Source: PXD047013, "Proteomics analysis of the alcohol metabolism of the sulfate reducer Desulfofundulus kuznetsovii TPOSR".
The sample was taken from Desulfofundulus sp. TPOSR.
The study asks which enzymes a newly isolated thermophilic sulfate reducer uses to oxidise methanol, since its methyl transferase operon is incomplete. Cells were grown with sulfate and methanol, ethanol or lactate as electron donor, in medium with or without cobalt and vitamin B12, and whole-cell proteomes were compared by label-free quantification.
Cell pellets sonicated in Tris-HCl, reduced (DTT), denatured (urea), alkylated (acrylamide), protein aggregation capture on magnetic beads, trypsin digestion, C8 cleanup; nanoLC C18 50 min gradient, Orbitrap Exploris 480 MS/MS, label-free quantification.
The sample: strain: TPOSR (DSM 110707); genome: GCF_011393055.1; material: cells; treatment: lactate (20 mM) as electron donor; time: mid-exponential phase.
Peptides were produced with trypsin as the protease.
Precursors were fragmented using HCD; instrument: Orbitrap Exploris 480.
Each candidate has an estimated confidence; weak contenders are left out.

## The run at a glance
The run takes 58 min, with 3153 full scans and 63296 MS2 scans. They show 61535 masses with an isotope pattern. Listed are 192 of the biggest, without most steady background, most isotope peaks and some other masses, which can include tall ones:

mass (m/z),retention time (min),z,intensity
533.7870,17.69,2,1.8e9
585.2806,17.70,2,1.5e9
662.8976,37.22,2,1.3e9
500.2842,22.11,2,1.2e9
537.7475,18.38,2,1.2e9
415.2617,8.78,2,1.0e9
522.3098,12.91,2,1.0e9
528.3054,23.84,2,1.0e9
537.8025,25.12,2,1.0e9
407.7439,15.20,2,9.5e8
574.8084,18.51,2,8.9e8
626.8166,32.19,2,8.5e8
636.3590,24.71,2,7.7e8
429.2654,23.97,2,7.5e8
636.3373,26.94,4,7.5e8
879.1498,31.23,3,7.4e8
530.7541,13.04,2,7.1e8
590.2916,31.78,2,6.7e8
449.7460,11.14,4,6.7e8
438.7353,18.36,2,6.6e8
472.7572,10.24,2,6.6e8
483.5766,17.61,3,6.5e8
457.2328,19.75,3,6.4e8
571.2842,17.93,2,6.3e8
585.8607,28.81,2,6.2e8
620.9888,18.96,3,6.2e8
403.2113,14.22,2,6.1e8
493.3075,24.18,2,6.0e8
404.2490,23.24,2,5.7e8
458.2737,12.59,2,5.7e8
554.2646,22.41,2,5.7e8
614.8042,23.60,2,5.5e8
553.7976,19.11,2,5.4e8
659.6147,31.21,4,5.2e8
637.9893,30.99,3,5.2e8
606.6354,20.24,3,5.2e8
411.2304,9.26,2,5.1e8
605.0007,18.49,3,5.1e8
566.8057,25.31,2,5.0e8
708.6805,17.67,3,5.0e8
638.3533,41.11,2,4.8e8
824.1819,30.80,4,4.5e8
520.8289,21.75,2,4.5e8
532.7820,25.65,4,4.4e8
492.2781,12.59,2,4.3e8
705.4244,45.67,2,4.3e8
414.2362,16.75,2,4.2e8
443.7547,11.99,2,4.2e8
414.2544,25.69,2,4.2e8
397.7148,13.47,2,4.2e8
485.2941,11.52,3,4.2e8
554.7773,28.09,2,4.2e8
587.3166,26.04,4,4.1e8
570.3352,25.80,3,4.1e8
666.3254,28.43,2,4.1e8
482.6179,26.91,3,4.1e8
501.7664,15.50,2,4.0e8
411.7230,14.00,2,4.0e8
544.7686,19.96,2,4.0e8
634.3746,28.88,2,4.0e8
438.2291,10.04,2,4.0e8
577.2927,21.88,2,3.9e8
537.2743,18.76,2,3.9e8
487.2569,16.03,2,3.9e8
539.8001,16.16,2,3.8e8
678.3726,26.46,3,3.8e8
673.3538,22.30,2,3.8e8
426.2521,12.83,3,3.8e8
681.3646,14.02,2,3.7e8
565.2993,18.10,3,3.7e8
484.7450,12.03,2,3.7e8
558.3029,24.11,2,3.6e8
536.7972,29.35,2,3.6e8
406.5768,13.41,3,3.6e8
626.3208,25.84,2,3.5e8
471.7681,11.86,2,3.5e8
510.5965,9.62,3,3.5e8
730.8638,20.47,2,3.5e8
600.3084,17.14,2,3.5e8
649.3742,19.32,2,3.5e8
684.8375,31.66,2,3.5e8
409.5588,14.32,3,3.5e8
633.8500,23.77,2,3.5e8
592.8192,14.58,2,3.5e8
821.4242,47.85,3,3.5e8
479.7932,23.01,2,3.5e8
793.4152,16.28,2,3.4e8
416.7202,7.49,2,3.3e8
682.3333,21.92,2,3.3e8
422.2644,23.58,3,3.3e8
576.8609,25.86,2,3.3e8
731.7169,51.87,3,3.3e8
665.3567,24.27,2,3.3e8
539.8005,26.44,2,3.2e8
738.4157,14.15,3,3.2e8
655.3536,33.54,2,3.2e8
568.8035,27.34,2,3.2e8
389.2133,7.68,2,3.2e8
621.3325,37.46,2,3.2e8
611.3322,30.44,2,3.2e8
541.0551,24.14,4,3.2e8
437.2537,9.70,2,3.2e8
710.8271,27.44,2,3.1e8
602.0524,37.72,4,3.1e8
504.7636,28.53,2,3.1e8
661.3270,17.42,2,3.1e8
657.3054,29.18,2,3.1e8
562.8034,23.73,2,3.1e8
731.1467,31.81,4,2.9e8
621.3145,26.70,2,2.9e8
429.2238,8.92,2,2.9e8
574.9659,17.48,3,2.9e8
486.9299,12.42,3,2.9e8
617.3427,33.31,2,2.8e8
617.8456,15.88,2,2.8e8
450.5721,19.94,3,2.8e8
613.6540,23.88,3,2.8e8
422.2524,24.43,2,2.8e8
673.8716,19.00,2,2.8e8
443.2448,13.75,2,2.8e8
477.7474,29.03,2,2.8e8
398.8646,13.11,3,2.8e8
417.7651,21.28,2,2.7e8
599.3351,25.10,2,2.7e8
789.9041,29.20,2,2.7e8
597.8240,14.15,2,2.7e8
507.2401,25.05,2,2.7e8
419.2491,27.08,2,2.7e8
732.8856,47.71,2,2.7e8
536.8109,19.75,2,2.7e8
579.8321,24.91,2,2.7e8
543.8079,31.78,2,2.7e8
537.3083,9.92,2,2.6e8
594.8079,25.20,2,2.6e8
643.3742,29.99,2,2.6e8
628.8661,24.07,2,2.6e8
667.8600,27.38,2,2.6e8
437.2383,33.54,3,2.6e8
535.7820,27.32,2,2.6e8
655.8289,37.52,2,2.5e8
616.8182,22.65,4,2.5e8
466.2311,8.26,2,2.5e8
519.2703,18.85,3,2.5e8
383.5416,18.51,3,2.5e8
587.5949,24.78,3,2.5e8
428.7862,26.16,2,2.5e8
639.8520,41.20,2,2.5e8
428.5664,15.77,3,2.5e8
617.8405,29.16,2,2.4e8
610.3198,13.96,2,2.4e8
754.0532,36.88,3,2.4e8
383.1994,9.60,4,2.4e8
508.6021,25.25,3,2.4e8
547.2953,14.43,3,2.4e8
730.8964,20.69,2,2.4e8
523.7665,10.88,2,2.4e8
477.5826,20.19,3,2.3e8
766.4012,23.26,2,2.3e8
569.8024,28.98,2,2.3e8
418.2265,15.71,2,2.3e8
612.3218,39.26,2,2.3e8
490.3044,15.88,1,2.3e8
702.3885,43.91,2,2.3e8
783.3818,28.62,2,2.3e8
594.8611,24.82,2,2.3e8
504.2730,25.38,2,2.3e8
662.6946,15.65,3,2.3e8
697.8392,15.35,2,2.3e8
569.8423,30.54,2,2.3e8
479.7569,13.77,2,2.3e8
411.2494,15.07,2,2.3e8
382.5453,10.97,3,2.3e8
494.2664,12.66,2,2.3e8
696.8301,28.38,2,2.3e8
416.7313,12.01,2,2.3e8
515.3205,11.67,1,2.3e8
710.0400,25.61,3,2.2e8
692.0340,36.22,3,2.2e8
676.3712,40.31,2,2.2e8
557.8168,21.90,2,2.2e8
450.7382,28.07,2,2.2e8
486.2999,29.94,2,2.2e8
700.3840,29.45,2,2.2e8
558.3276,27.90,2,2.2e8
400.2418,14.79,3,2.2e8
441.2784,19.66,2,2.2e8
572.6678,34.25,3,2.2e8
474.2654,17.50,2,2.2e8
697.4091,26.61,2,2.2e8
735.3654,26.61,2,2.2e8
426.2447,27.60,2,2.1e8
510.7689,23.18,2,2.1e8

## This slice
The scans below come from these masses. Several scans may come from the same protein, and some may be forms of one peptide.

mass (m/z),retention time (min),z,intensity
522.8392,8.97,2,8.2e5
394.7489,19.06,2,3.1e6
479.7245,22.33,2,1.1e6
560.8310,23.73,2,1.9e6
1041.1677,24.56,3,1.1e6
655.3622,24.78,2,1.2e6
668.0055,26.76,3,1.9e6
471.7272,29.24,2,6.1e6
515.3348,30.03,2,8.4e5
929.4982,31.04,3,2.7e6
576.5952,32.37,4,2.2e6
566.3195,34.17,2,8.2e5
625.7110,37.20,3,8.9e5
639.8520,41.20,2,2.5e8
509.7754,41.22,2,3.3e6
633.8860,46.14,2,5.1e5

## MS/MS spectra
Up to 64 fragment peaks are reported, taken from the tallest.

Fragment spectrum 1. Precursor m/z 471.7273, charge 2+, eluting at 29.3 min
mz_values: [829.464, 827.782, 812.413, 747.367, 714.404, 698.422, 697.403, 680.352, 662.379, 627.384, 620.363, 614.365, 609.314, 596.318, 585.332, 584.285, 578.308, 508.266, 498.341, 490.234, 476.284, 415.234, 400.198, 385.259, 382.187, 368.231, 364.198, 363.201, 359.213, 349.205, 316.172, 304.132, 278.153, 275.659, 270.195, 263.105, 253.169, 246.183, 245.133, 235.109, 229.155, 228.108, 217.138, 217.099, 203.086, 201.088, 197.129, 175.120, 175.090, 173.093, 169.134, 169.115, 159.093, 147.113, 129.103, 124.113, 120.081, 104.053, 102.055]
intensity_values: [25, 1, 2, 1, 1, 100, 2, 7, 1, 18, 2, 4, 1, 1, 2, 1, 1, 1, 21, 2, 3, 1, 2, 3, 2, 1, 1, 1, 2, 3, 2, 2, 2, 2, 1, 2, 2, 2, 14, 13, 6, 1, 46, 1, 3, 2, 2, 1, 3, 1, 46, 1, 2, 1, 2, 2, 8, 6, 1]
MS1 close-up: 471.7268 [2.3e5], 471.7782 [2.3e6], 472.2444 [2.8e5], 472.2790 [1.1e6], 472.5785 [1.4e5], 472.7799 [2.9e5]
Fragment ions: 235.109 a2, 120.081 immonium F, 680.352 y6, 104.053 immonium M, 229.155 y2-NH3, 263.105 b2, 359.213 y3-H2O, 129.103 y1-H2O, 246.183 y2, 609.314 y5, 147.113 y1, 508.266 y4
ID: DFATMMVK (confidence 0.90)
Source protein: Formate--tetrahydrofolate ligase (fhs, A0A1M6DXT7, Desulfofundulus thermosubterraneus)

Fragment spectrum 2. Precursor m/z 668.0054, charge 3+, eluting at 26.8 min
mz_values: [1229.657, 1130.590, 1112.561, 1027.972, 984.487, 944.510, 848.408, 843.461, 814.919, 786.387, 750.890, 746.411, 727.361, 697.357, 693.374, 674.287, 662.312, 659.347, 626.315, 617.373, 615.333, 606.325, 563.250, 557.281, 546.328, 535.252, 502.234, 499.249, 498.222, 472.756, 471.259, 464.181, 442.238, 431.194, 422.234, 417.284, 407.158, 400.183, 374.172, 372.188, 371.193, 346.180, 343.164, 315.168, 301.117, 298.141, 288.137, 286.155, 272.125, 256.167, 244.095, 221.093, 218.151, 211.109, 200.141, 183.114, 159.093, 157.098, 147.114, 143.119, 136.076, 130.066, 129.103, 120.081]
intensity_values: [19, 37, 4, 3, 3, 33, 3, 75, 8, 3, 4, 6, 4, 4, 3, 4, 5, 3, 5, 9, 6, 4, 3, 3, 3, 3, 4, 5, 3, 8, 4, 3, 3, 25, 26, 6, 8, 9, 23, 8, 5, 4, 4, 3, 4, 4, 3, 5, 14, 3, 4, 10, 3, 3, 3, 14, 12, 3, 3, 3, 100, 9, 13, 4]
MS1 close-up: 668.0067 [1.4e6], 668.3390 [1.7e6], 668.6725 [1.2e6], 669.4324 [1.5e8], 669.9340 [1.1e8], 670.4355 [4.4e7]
Fragment ions: 136.076 immonium Y, 843.461 y8, 1130.590 y10, 944.510 y9, 422.234 y8^2, 431.194 b4, 374.172 b3, 1229.657 y11, 183.114 a2, 272.125 internal DGV, 129.103 y1-H2O, 159.093 immonium W, 221.093 internal YG, 407.158 internal YGAD, 472.756 y9^2, 814.919 y16^2, 615.333 y11^2, 746.411 y7, 417.284 y4, 626.315 internal PEAEAK, 286.155 internal VW, 371.193 internal DGVV, 606.325 y11-H2O^2, 301.117 internal GADG, 346.180 a3, 674.287 b7, 244.095 internal GAD, 502.234 b5, 750.890 y14^2, 298.141 internal PEA, 343.164 internal ADGV, 557.281 y10-NH3^2, 693.374 y13^2, 147.114 y1, 546.328 y5, 288.137 internal WT, 211.109 b2, 218.151 y2, 498.222 internal PEAEA, 157.098 internal GV, 256.167 internal GVV, 200.141 y2-H2O
ID: (-18.01)-EVYGADGVVWTPEAEAKAK (confidence 0.75)
Source protein: Formate--tetrahydrofolate ligase (fhs, A0A1M6DXT7, Desulfofundulus thermosubterraneus), if the peptide is right

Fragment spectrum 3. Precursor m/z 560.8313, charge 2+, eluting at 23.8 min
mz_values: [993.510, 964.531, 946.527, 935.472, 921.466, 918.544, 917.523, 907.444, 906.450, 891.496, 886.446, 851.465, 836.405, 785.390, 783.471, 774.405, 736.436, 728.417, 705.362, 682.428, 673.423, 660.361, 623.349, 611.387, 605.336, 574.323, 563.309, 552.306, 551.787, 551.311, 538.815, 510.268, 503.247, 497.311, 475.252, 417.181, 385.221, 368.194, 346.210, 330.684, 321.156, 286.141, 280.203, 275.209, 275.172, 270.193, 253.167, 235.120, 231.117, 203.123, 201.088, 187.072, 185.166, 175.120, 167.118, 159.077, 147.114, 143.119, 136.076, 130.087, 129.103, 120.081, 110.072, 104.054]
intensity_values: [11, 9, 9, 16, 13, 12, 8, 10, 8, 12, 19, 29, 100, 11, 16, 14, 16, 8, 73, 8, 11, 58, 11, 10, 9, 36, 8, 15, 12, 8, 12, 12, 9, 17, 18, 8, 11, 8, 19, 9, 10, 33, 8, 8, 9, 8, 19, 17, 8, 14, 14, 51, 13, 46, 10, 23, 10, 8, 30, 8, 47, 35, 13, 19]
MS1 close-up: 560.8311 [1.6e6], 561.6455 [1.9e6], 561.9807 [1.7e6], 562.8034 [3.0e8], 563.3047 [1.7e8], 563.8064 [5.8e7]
Fragment ions: 175.120 y1, 136.076 immonium Y, 851.465 y7, 253.167 b2-NH3, 783.471 b7, 736.436 y6, 552.306 p-NH3^2, 510.268 y4, 918.544 a8, 623.349 y5, 385.221 b3, 611.387 b5, 321.156 y2-NH3, 946.527 b8, 605.336 y5-H2O, 270.193 b2, 682.428 b6, 368.194 b3-NH3
ID: LRDLLATYR (confidence 0.99)
Source protein: Type 3 secretion system ATPase (SAMN02745219_01584, A0A1M6FXH8, Desulfofundulus thermosubterraneus)
Apparently also in the isolation window: DAVMMVEAGAK (2+), giving 147.114 y1, 187.072 b2, 275.172 y3, 286.141 b3, 346.210 y4, 417.181 b4, 475.252 y5, 574.323 y6, 705.362 y7, 836.405 y8, 935.472 y9

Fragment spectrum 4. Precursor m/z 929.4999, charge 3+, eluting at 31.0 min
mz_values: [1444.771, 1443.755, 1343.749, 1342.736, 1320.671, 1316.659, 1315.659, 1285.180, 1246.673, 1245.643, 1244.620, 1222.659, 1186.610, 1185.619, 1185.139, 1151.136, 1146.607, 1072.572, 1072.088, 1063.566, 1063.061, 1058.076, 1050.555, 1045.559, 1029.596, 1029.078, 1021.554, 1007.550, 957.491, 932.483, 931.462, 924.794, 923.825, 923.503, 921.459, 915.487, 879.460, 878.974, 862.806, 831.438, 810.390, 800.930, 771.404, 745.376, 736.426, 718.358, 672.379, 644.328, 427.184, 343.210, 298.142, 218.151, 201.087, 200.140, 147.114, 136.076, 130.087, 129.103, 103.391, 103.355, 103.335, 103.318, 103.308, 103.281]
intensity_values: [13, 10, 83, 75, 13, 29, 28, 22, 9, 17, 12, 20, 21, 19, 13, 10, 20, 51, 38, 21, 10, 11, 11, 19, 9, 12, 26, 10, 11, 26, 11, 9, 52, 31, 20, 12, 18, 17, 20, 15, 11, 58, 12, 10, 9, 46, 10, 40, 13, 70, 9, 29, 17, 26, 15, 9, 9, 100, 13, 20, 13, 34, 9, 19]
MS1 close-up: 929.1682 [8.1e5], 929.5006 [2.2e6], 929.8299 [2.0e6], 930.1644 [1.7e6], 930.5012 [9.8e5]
Fragment ions: none
ID: no confident match

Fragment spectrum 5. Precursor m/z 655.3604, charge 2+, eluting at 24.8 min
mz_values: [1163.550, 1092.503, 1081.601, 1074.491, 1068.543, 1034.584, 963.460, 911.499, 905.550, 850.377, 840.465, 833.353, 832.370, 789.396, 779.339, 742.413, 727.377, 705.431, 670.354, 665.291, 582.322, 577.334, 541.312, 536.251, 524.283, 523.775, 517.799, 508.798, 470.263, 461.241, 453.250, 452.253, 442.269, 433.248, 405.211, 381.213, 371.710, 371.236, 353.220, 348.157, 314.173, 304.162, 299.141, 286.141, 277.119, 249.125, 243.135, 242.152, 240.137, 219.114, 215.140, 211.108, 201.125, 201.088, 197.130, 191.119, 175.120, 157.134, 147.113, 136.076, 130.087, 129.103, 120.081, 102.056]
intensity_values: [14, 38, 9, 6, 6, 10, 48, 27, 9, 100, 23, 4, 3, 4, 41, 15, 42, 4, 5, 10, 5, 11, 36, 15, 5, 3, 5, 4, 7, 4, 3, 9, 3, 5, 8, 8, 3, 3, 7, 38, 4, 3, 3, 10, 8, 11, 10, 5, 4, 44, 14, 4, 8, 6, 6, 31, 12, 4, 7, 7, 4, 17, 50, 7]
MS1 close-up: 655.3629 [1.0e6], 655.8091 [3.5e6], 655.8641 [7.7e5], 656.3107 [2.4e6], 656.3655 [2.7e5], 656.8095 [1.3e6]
Fragment ions: 727.377 y7, 541.312 y5, 911.499 y9, 840.465 y8, 175.120 y1, 286.141 b3, 452.253 b5-H2O, 1081.601 y11, 201.125 a2, 381.213 b4-H2O, 102.056 a1, 470.263 b5, 242.152 internal GLA, 670.354 y6, 582.322 y12-NH3^2, 524.283 y5-NH3, 211.108 b2-H2O, 442.269 a5
ID: EVGLAIGEPPATR (confidence 0.99)
Source protein: Type 3 secretion system ATPase (SAMN02745219_01584, A0A1M6FXH8, Desulfofundulus thermosubterraneus)
Apparently also in the isolation window: FAEIANEMTER (2+), giving 219.114 b2, 304.162 y2, 348.157 b3, 405.211 y3, 461.241 b4, 536.251 y4, 665.291 y5, 779.339 y6, 850.377 y7, 963.460 y8, 1092.503 y9, 1163.550 y10

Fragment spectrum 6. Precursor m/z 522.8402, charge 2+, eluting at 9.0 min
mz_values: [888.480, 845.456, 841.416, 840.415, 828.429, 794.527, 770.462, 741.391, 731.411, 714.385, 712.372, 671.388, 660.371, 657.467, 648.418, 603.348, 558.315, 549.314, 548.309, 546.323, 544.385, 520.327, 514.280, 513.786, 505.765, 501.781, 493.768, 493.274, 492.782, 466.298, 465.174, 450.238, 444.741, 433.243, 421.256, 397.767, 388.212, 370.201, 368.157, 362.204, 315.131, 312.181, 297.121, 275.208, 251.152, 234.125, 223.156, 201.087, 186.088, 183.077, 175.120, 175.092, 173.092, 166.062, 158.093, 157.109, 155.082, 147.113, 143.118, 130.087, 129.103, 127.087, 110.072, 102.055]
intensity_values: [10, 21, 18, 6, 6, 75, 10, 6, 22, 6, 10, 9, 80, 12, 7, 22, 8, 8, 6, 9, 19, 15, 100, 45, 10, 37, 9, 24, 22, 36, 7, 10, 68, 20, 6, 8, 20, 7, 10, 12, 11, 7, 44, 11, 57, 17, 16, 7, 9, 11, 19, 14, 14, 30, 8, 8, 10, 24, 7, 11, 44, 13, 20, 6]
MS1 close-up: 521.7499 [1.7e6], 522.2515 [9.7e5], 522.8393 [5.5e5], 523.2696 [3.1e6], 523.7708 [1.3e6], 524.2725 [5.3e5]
Fragment ions: 794.527 y7, 251.152 b2, 129.103 y1-H2O, 466.298 y8^2, 147.113 y1, 110.072 immonium H, 388.212 b3, 544.385 y5, 223.156 a2, 657.467 y6, 275.208 y2, 130.087 y1-NH3, 770.462 b7, 671.388 b6, 558.315 b5, 397.767 y7^2, 370.201 b3-H2O, 421.256 internal HIGI
ID: IHHIGIVKK (confidence 0.99)
Source protein: Formate--tetrahydrofolate ligase (fhs, A0A1M6DXT7, Desulfofundulus thermosubterraneus)

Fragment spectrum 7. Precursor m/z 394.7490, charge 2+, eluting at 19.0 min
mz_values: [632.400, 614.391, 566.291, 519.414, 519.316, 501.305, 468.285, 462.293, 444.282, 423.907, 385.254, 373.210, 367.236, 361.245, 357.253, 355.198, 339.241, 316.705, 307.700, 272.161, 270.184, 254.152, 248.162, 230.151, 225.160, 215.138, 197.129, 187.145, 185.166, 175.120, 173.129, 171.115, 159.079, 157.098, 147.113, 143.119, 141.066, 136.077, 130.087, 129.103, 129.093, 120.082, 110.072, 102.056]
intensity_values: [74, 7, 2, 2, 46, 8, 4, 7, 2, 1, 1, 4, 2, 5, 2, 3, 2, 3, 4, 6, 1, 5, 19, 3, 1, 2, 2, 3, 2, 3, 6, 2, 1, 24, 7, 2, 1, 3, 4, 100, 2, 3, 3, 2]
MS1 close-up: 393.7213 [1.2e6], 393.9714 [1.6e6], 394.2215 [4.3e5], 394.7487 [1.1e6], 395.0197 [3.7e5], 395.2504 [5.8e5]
Fragment ions: 129.103 a2, 632.400 y6, 519.316 y5, 157.098 b2, 248.162 y2, 501.305 y5-H2O, 462.293 y4, 147.113 y1, 614.391 y6-H2O, 272.161 internal LGT, 361.245 y3, 254.152 internal LGT-H2O, 307.700 y6-H2O^2, 130.087 y1-NH3, 373.210 internal GTIT, 316.705 y6^2, 230.151 y2-H2O, 187.145 internal TI-CO, 171.115 internal LG, 215.138 internal TI, 197.129 internal TI-H2O, 444.282 y4-H2O, 143.119 internal LG-CO, 270.184 b3, 159.079 internal GT, 141.066 internal GT-H2O
ID: GVLGTITK (confidence 0.99)
Source protein: Protein-arginine kinase (mcsB, A0A1M6JZ25, Desulfofundulus thermosubterraneus)

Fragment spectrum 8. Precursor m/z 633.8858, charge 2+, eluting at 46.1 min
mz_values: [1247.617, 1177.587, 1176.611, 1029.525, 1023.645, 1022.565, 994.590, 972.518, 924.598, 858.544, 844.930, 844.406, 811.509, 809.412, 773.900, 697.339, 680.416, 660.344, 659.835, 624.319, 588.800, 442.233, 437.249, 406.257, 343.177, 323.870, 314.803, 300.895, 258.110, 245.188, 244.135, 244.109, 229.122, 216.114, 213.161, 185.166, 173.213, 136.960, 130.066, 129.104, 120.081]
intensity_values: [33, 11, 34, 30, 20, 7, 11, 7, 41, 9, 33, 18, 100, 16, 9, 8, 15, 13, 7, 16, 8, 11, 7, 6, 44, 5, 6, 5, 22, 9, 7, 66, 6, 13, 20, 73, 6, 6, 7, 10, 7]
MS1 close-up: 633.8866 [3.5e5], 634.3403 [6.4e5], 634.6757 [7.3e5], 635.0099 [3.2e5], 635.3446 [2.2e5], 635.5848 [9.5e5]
Fragment ions: 811.509 y7, 244.109 b2, 343.177 b3, 924.598 y8, 1023.645 y9, 680.416 internal PVRDVL, 216.114 a2, 994.590 a9, 245.188 y2, 1022.565 b9, 406.257 y7^2
ID: GWVLPVRDVLI (confidence 0.55)
Source protein: Formate--tetrahydrofolate ligase (fhs, A0A1M6DXT7, Desulfofundulus thermosubterraneus), if the peptide is right

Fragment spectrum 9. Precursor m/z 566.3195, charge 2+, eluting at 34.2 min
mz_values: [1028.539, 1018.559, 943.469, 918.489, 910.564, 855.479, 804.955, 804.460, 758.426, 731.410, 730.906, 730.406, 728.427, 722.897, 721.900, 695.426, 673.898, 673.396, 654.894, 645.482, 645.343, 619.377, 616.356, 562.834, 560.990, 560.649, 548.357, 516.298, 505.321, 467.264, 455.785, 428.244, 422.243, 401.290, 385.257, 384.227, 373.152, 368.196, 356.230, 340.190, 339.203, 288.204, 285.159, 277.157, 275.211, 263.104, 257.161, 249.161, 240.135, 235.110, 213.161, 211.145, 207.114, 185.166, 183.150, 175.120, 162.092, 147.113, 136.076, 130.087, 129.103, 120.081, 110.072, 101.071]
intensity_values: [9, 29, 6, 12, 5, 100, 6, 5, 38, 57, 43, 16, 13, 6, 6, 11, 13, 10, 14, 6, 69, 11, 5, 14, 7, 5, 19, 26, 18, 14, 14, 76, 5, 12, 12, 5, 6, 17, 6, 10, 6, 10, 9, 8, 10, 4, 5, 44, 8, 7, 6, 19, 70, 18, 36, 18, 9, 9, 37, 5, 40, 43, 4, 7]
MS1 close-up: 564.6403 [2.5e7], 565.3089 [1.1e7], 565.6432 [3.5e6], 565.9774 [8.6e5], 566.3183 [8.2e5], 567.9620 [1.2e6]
Fragment ions: 855.479 y7, 428.244 y7^2, 645.343 y5, 249.161 a2, 758.426 y6, 136.076 immonium Y, 516.298 y4, 175.120 y1, 385.257 y3, 340.190 internal PLE, 288.204 y2, 277.157 b2
ID: LYPLEMPLR (confidence 0.99)
Source protein: Formate--tetrahydrofolate ligase (fhs, A0A1M6DXT7, Desulfofundulus thermosubterraneus)

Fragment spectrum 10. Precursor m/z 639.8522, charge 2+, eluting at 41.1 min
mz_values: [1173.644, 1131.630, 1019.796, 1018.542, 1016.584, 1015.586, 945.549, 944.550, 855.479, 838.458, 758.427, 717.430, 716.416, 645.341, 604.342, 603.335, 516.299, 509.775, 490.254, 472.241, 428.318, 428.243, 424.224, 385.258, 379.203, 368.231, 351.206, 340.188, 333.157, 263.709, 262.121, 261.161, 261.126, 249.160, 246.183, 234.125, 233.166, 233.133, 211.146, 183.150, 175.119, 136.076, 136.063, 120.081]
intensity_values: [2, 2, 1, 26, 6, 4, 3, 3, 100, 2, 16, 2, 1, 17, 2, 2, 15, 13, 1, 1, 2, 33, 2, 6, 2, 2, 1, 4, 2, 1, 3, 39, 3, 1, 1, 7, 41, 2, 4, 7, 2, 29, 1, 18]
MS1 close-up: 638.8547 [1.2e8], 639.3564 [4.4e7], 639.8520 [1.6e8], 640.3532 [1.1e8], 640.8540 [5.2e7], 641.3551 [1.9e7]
Relative to scan 9, the neutral mass is about 147.07 Da heavier. The peaks in common include scan 9's y1, y3, y4, y5, y6, y7 and y7^2. Moved by the same mass: that scan's b2 to 424.224 (b3 here).
Fragment ions: 855.479 y7, 233.166 a2, 261.161 b2, 428.243 y7^2, 136.076 immonium Y, 1018.542 y8, 120.081 immonium F, 645.341 y5, 758.427 y6, 516.299 y4, 509.775 y8^2, 183.150 internal PL-CO, 385.258 y3, 340.188 internal PLE, 211.146 internal PL, 261.126 internal YP, 424.224 b3, 368.231 y3-NH3, 175.119 y1, 1131.630 y9, 838.458 y7-NH3
ID: FLYPLEMPLR (confidence 0.99)
Source protein: Formate--tetrahydrofolate ligase (fhs, A0A1M6DXT7, Desulfofundulus thermosubterraneus)

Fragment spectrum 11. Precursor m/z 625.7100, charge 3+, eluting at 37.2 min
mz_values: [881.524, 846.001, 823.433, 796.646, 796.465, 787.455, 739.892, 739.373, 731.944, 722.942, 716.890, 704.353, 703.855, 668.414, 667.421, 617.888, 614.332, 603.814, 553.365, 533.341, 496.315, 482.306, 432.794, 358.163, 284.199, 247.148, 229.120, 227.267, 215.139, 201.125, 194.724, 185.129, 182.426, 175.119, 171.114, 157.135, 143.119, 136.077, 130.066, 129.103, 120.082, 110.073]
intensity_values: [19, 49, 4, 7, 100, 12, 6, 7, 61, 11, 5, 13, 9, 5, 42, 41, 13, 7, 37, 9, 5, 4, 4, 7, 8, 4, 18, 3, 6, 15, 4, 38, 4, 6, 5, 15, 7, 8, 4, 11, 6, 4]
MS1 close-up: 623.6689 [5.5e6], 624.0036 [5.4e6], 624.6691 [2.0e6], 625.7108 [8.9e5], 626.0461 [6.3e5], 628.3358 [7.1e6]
Fragment ions: 796.465 y14^2, 731.944 y13^2, 846.001 y15^2, 667.421 y12^2, 617.888 y11^2, 185.129 b2, 553.365 y10^2, 881.524 y16^2, 229.120 internal VE, 157.135 a2, 201.125 internal VE-CO, 787.455 y14-H2O^2, 722.942 y13-H2O^2, 284.199 b3, 358.163 internal VEE, 143.119 internal AV-CO, 175.119 y1, 171.114 internal AV, 482.306 y4, 432.794 y7^2
ID: LAVEEVEGAILLRPIPR (confidence 0.99)
Source protein: AbrB/MazE/SpoVT family DNA-binding domain-containing protein (GFC01_06555, A0A6N7IPU2, Desulfofundulus thermobenzoicus)

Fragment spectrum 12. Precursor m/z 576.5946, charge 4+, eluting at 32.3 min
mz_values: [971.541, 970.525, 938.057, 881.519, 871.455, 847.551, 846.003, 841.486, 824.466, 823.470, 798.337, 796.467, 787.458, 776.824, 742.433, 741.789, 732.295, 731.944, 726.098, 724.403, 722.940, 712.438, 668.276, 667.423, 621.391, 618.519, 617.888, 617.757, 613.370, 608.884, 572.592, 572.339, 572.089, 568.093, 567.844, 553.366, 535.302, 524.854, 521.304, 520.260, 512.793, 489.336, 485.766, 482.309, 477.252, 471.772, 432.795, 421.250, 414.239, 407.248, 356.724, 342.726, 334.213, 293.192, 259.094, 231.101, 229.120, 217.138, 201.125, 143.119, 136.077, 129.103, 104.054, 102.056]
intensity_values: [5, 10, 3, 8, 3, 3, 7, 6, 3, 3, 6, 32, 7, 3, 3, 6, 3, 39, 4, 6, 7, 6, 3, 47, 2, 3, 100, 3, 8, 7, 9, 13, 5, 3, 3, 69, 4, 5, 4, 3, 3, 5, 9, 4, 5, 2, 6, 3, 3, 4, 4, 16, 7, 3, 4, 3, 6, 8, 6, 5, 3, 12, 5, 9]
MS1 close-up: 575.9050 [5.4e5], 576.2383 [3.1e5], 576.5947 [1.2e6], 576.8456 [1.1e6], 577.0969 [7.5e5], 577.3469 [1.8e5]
Against scan 11, this peptide measures about 428.24 Da heavier. Recurring here: scan 11's y7^2, y10^2, y11^2, y12^2, y13^2, y14^2, y15^2 and y16^2. Moved by the same mass: scan 11's b2 to 613.370 (b6 here), b3 to 712.438 (b7 here).
Fragment ions: 617.888 y11^2, 553.366 y10^2, 667.423 y12^2, 731.944 y13^2, 796.467 y14^2, 572.339 p-NH3^4, 970.525 b9, 485.766 b9^2, 102.056 immonium E, 572.592 p-NH3^4 13C, 613.370 b6, 881.519 y16^2, 787.458 y14-H2O^2, 722.940 y13-H2O^2, 608.884 y11-H2O^2, 846.003 y15^2, 201.125 internal VE-CO, 712.438 b7, 229.120 internal VE, 841.486 b8, 432.795 y7^2, 477.252 b9-NH3^2, 572.089 p-H2O^4, 489.336 y8^2, 524.854 y9^2, 482.309 y4, 535.302 b10^2, 356.724 b7^2, 259.094 internal EE, 824.466 b8-H2O 13C, 847.551 y7-NH3, 823.470 b8-H2O, 414.239 internal GDKL, 231.101 internal EE-CO, 421.250 b8^2, 938.057 y17^2, 621.391 y5-NH3
ID: KGDKLAVEEVEGAILLRPIPR (confidence 0.99)
Source protein: AbrB/MazE/SpoVT family DNA-binding domain-containing protein (GFC01_06555, A0A6N7IPU2, Desulfofundulus thermobenzoicus)

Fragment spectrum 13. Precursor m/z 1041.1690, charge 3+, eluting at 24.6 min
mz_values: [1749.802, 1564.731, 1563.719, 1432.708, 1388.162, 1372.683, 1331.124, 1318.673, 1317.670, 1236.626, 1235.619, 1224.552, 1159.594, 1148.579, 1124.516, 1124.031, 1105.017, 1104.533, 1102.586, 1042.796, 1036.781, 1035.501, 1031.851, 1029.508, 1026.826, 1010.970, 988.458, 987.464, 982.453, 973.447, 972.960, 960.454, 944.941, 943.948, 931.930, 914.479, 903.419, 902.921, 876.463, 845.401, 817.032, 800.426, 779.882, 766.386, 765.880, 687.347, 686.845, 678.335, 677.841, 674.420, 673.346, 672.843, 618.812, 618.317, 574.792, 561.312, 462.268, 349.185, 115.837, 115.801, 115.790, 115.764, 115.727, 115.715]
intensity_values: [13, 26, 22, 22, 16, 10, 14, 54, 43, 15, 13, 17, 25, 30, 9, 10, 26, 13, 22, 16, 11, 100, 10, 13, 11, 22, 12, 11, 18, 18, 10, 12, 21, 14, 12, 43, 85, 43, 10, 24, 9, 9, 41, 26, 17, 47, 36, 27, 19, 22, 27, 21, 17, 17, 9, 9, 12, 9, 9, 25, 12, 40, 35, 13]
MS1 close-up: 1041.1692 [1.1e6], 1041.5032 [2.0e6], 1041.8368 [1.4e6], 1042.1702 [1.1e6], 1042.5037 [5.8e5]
Fragment ions: 1035.501 p-NH3^3, 903.419 b15^2 13C, 1318.673 y13 13C, 687.347 b12^2 13C, 902.921 b15^2, 914.479 b8, 1317.670 y13, 779.882 b13^2, 686.845 b12^2, 1148.579 b10, 678.335 b12-NH3^2, 1564.731 y15 13C, 1159.594 y11, 845.401 b14^2, 1563.719 y15, 674.420 y6, 1432.708 y14, 1102.586 y10, 677.841 b12-H2O^2, 973.447 b17-NH3^2, 1224.552 b22^2, 618.317 b11^2, 1236.626 b11 13C, 943.948 y17^2, 1749.802 y16, 1235.619 b11, 462.268 y4, 987.464 y18^2, 972.960 b17-H2O^2, 876.463 y8, 1372.683 b12, 349.185 y3, 574.792 b10^2, 800.426 b7
ID: SIRETVNNPHSHWMDGTGPESDIVISSR (confidence 0.99)
Source protein: Protein-arginine kinase (mcsB, A0A1M6JZ25, Desulfofundulus thermosubterraneus)

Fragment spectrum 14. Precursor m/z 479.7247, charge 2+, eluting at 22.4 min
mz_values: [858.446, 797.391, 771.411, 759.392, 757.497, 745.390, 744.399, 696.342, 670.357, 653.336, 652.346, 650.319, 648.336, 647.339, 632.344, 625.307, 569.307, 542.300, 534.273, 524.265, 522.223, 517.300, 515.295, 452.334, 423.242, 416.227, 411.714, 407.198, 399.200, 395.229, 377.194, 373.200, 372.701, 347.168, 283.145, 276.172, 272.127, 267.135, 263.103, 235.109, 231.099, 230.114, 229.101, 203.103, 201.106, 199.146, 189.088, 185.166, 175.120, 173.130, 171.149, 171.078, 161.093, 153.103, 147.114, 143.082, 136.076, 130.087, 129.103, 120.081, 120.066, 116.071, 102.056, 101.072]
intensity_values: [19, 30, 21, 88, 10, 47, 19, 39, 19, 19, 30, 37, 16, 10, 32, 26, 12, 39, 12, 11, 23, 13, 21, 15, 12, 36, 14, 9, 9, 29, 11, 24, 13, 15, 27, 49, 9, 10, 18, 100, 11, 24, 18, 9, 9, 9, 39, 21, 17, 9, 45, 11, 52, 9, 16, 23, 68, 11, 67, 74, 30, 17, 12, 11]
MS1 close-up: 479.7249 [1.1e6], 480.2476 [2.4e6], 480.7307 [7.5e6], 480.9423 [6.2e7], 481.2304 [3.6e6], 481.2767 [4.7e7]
Compared with scan 1, the neutral mass is about 15.99 Da heavier. The peaks in common include scan 1's b2 and y1. Moved by the same mass: that scan's y4 to 524.265, y5 to 625.307, y6 to 696.342.
Fragment ions: 235.109 a2, 120.081 immonium F, 129.103 y1-H2O, 696.342 y6, 632.344 y6-CH4SO, 625.307 y5, 263.103 b2, 147.114 y1, 524.265 y4, 130.087 y1-NH3
ID: DFATMM(+15.99)VK (confidence 0.55); else DFATM(+15.99)MVK (confidence 0.45)
Source protein: Formate--tetrahydrofolate ligase (fhs, A0A1M6DXT7, Desulfofundulus thermosubterraneus)

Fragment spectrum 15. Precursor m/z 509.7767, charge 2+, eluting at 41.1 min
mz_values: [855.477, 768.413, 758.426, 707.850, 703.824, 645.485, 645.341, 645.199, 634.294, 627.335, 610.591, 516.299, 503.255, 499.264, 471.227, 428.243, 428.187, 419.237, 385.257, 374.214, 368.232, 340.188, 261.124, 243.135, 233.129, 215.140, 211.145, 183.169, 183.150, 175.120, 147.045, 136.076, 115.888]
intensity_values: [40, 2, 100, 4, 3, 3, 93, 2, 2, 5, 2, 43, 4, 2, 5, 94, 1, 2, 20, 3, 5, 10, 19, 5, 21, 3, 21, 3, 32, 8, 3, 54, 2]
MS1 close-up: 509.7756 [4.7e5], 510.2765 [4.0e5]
Compared with scan 9, this peptide measures about 113.09 Da lighter. Shared peaks include scan 9's y1, y3, y4, y5, y6, y7 and y7^2.
Fragment ions: 758.426 y6, 428.243 y7^2, 645.341 y5, 136.076 immonium Y, 516.299 y4, 855.477 y7, 183.150 internal PL-CO, 211.145 internal PL, 233.129 a2, 385.257 y3, 261.124 b2, 340.188 internal PLE, 175.120 y1, 368.232 y3-NH3, 627.335 y5-H2O, 471.227 internal PLEM, 243.135 internal LE, 503.255 b4, 215.140 internal LE-CO, 634.294 b5, 419.237 y7-H2O^2
ID: YPLEMPLR (confidence 0.99)
Source protein: Formate--tetrahydrofolate ligase (fhs, A0A1M6DXT7, Desulfofundulus thermosubterraneus)

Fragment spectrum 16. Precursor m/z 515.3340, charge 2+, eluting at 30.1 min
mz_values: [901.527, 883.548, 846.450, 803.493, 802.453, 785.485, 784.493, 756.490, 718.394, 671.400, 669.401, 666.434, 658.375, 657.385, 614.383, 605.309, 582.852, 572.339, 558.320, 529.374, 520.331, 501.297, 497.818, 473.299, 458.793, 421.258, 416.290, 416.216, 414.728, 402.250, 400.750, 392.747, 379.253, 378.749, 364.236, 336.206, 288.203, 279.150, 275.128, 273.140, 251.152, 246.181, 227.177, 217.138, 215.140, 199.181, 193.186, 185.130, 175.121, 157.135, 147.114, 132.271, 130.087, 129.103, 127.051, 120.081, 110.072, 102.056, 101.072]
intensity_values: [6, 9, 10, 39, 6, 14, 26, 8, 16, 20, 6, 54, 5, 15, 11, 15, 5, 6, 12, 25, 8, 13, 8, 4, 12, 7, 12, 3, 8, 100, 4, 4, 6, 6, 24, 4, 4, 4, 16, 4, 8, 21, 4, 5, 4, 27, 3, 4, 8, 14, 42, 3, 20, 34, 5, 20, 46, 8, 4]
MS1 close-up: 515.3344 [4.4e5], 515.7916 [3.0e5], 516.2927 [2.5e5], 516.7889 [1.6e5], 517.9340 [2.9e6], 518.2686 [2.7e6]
Fragment ions: 402.250 y7^2, 666.434 y6, 110.072 immonium H, 147.114 y1, 803.493 y7, 129.103 y1-H2O, 199.181 a2, 784.493 b7, 529.374 y5, 364.236 b3, 246.181 y2, 671.400 b6, 130.087 y1-NH3, 275.128 internal HH, 501.297 b4, 416.290 y4, 458.793 y8^2, 614.383 b5, 883.548 b8, 251.152 b4^2, 756.490 a7, 421.258 internal HIGI, 392.747 b7^2, 473.299 a4, 336.206 b6^2, 227.177 b2
ID: LIHHIGIVK (confidence 0.99)
Source protein: Formate--tetrahydrofolate ligase (fhs, A0A1M6DXT7, Desulfofundulus thermosubterraneus)

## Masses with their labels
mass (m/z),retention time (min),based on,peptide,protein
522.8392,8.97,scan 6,IHHIGIVKK,fhs
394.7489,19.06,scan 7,GVLGTITK,mcsB
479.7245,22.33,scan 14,DFATMM(+15.99)VK (site uncertain),fhs
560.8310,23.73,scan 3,LRDLLATYR,Type 3 secretion system ATPase (A0A1M6FXH8)
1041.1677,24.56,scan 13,SIRETVNNPHSHWMDGTGPESDIVISSR,mcsB
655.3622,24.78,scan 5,EVGLAIGEPPATR,Type 3 secretion system ATPase (A0A1M6FXH8)
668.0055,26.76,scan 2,(-18.01)-EVYGADGVVWTPEAEAKAK (uncertain),"fhs, if the peptide is right"
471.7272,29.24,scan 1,DFATMMVK,fhs
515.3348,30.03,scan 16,LIHHIGIVK,fhs
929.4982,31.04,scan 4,unassigned,-
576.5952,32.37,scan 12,KGDKLAVEEVEGAILLRPIPR,AbrB/MazE/SpoVT family DNA-binding domain-containing protein (A0A6N7IPU2)
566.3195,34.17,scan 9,LYPLEMPLR,fhs
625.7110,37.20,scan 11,LAVEEVEGAILLRPIPR,AbrB/MazE/SpoVT family DNA-binding domain-containing protein (A0A6N7IPU2)
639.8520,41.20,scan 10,FLYPLEMPLR,fhs
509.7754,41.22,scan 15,YPLEMPLR,fhs
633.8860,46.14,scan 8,GWVLPVRDVLI (uncertain),"fhs, if the peptide is right"

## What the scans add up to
- Scans 1, 6, 9, 10, 14, 15 and 16: 6 peptides of Formate--tetrahydrofolate ligase (fhs, A0A1M6DXT7, Desulfofundulus thermosubterraneus). These scans cover residues 389-398, 464-473 and 510-517 of its 586 residues. Scans 2 and 8 may belong here too.
- Scans 3 and 5: 2 peptides of Type 3 secretion system ATPase (SAMN02745219_01584, A0A1M6FXH8, Desulfofundulus thermosubterraneus). These scans cover residues 270-282 and 376-384 of its 438 residues.
- Scans 7 and 13: 2 peptides of Protein-arginine kinase (mcsB, A0A1M6JZ25, Desulfofundulus thermosubterraneus). These scans cover residues 2-29 and 196-203 of its 357 residues.
- Scans 11 and 12: 2 peptides of AbrB/MazE/SpoVT family DNA-binding domain-containing protein (GFC01_06555, A0A6N7IPU2, Desulfofundulus thermobenzoicus). These scans cover residues 28-48 of its 83 residues.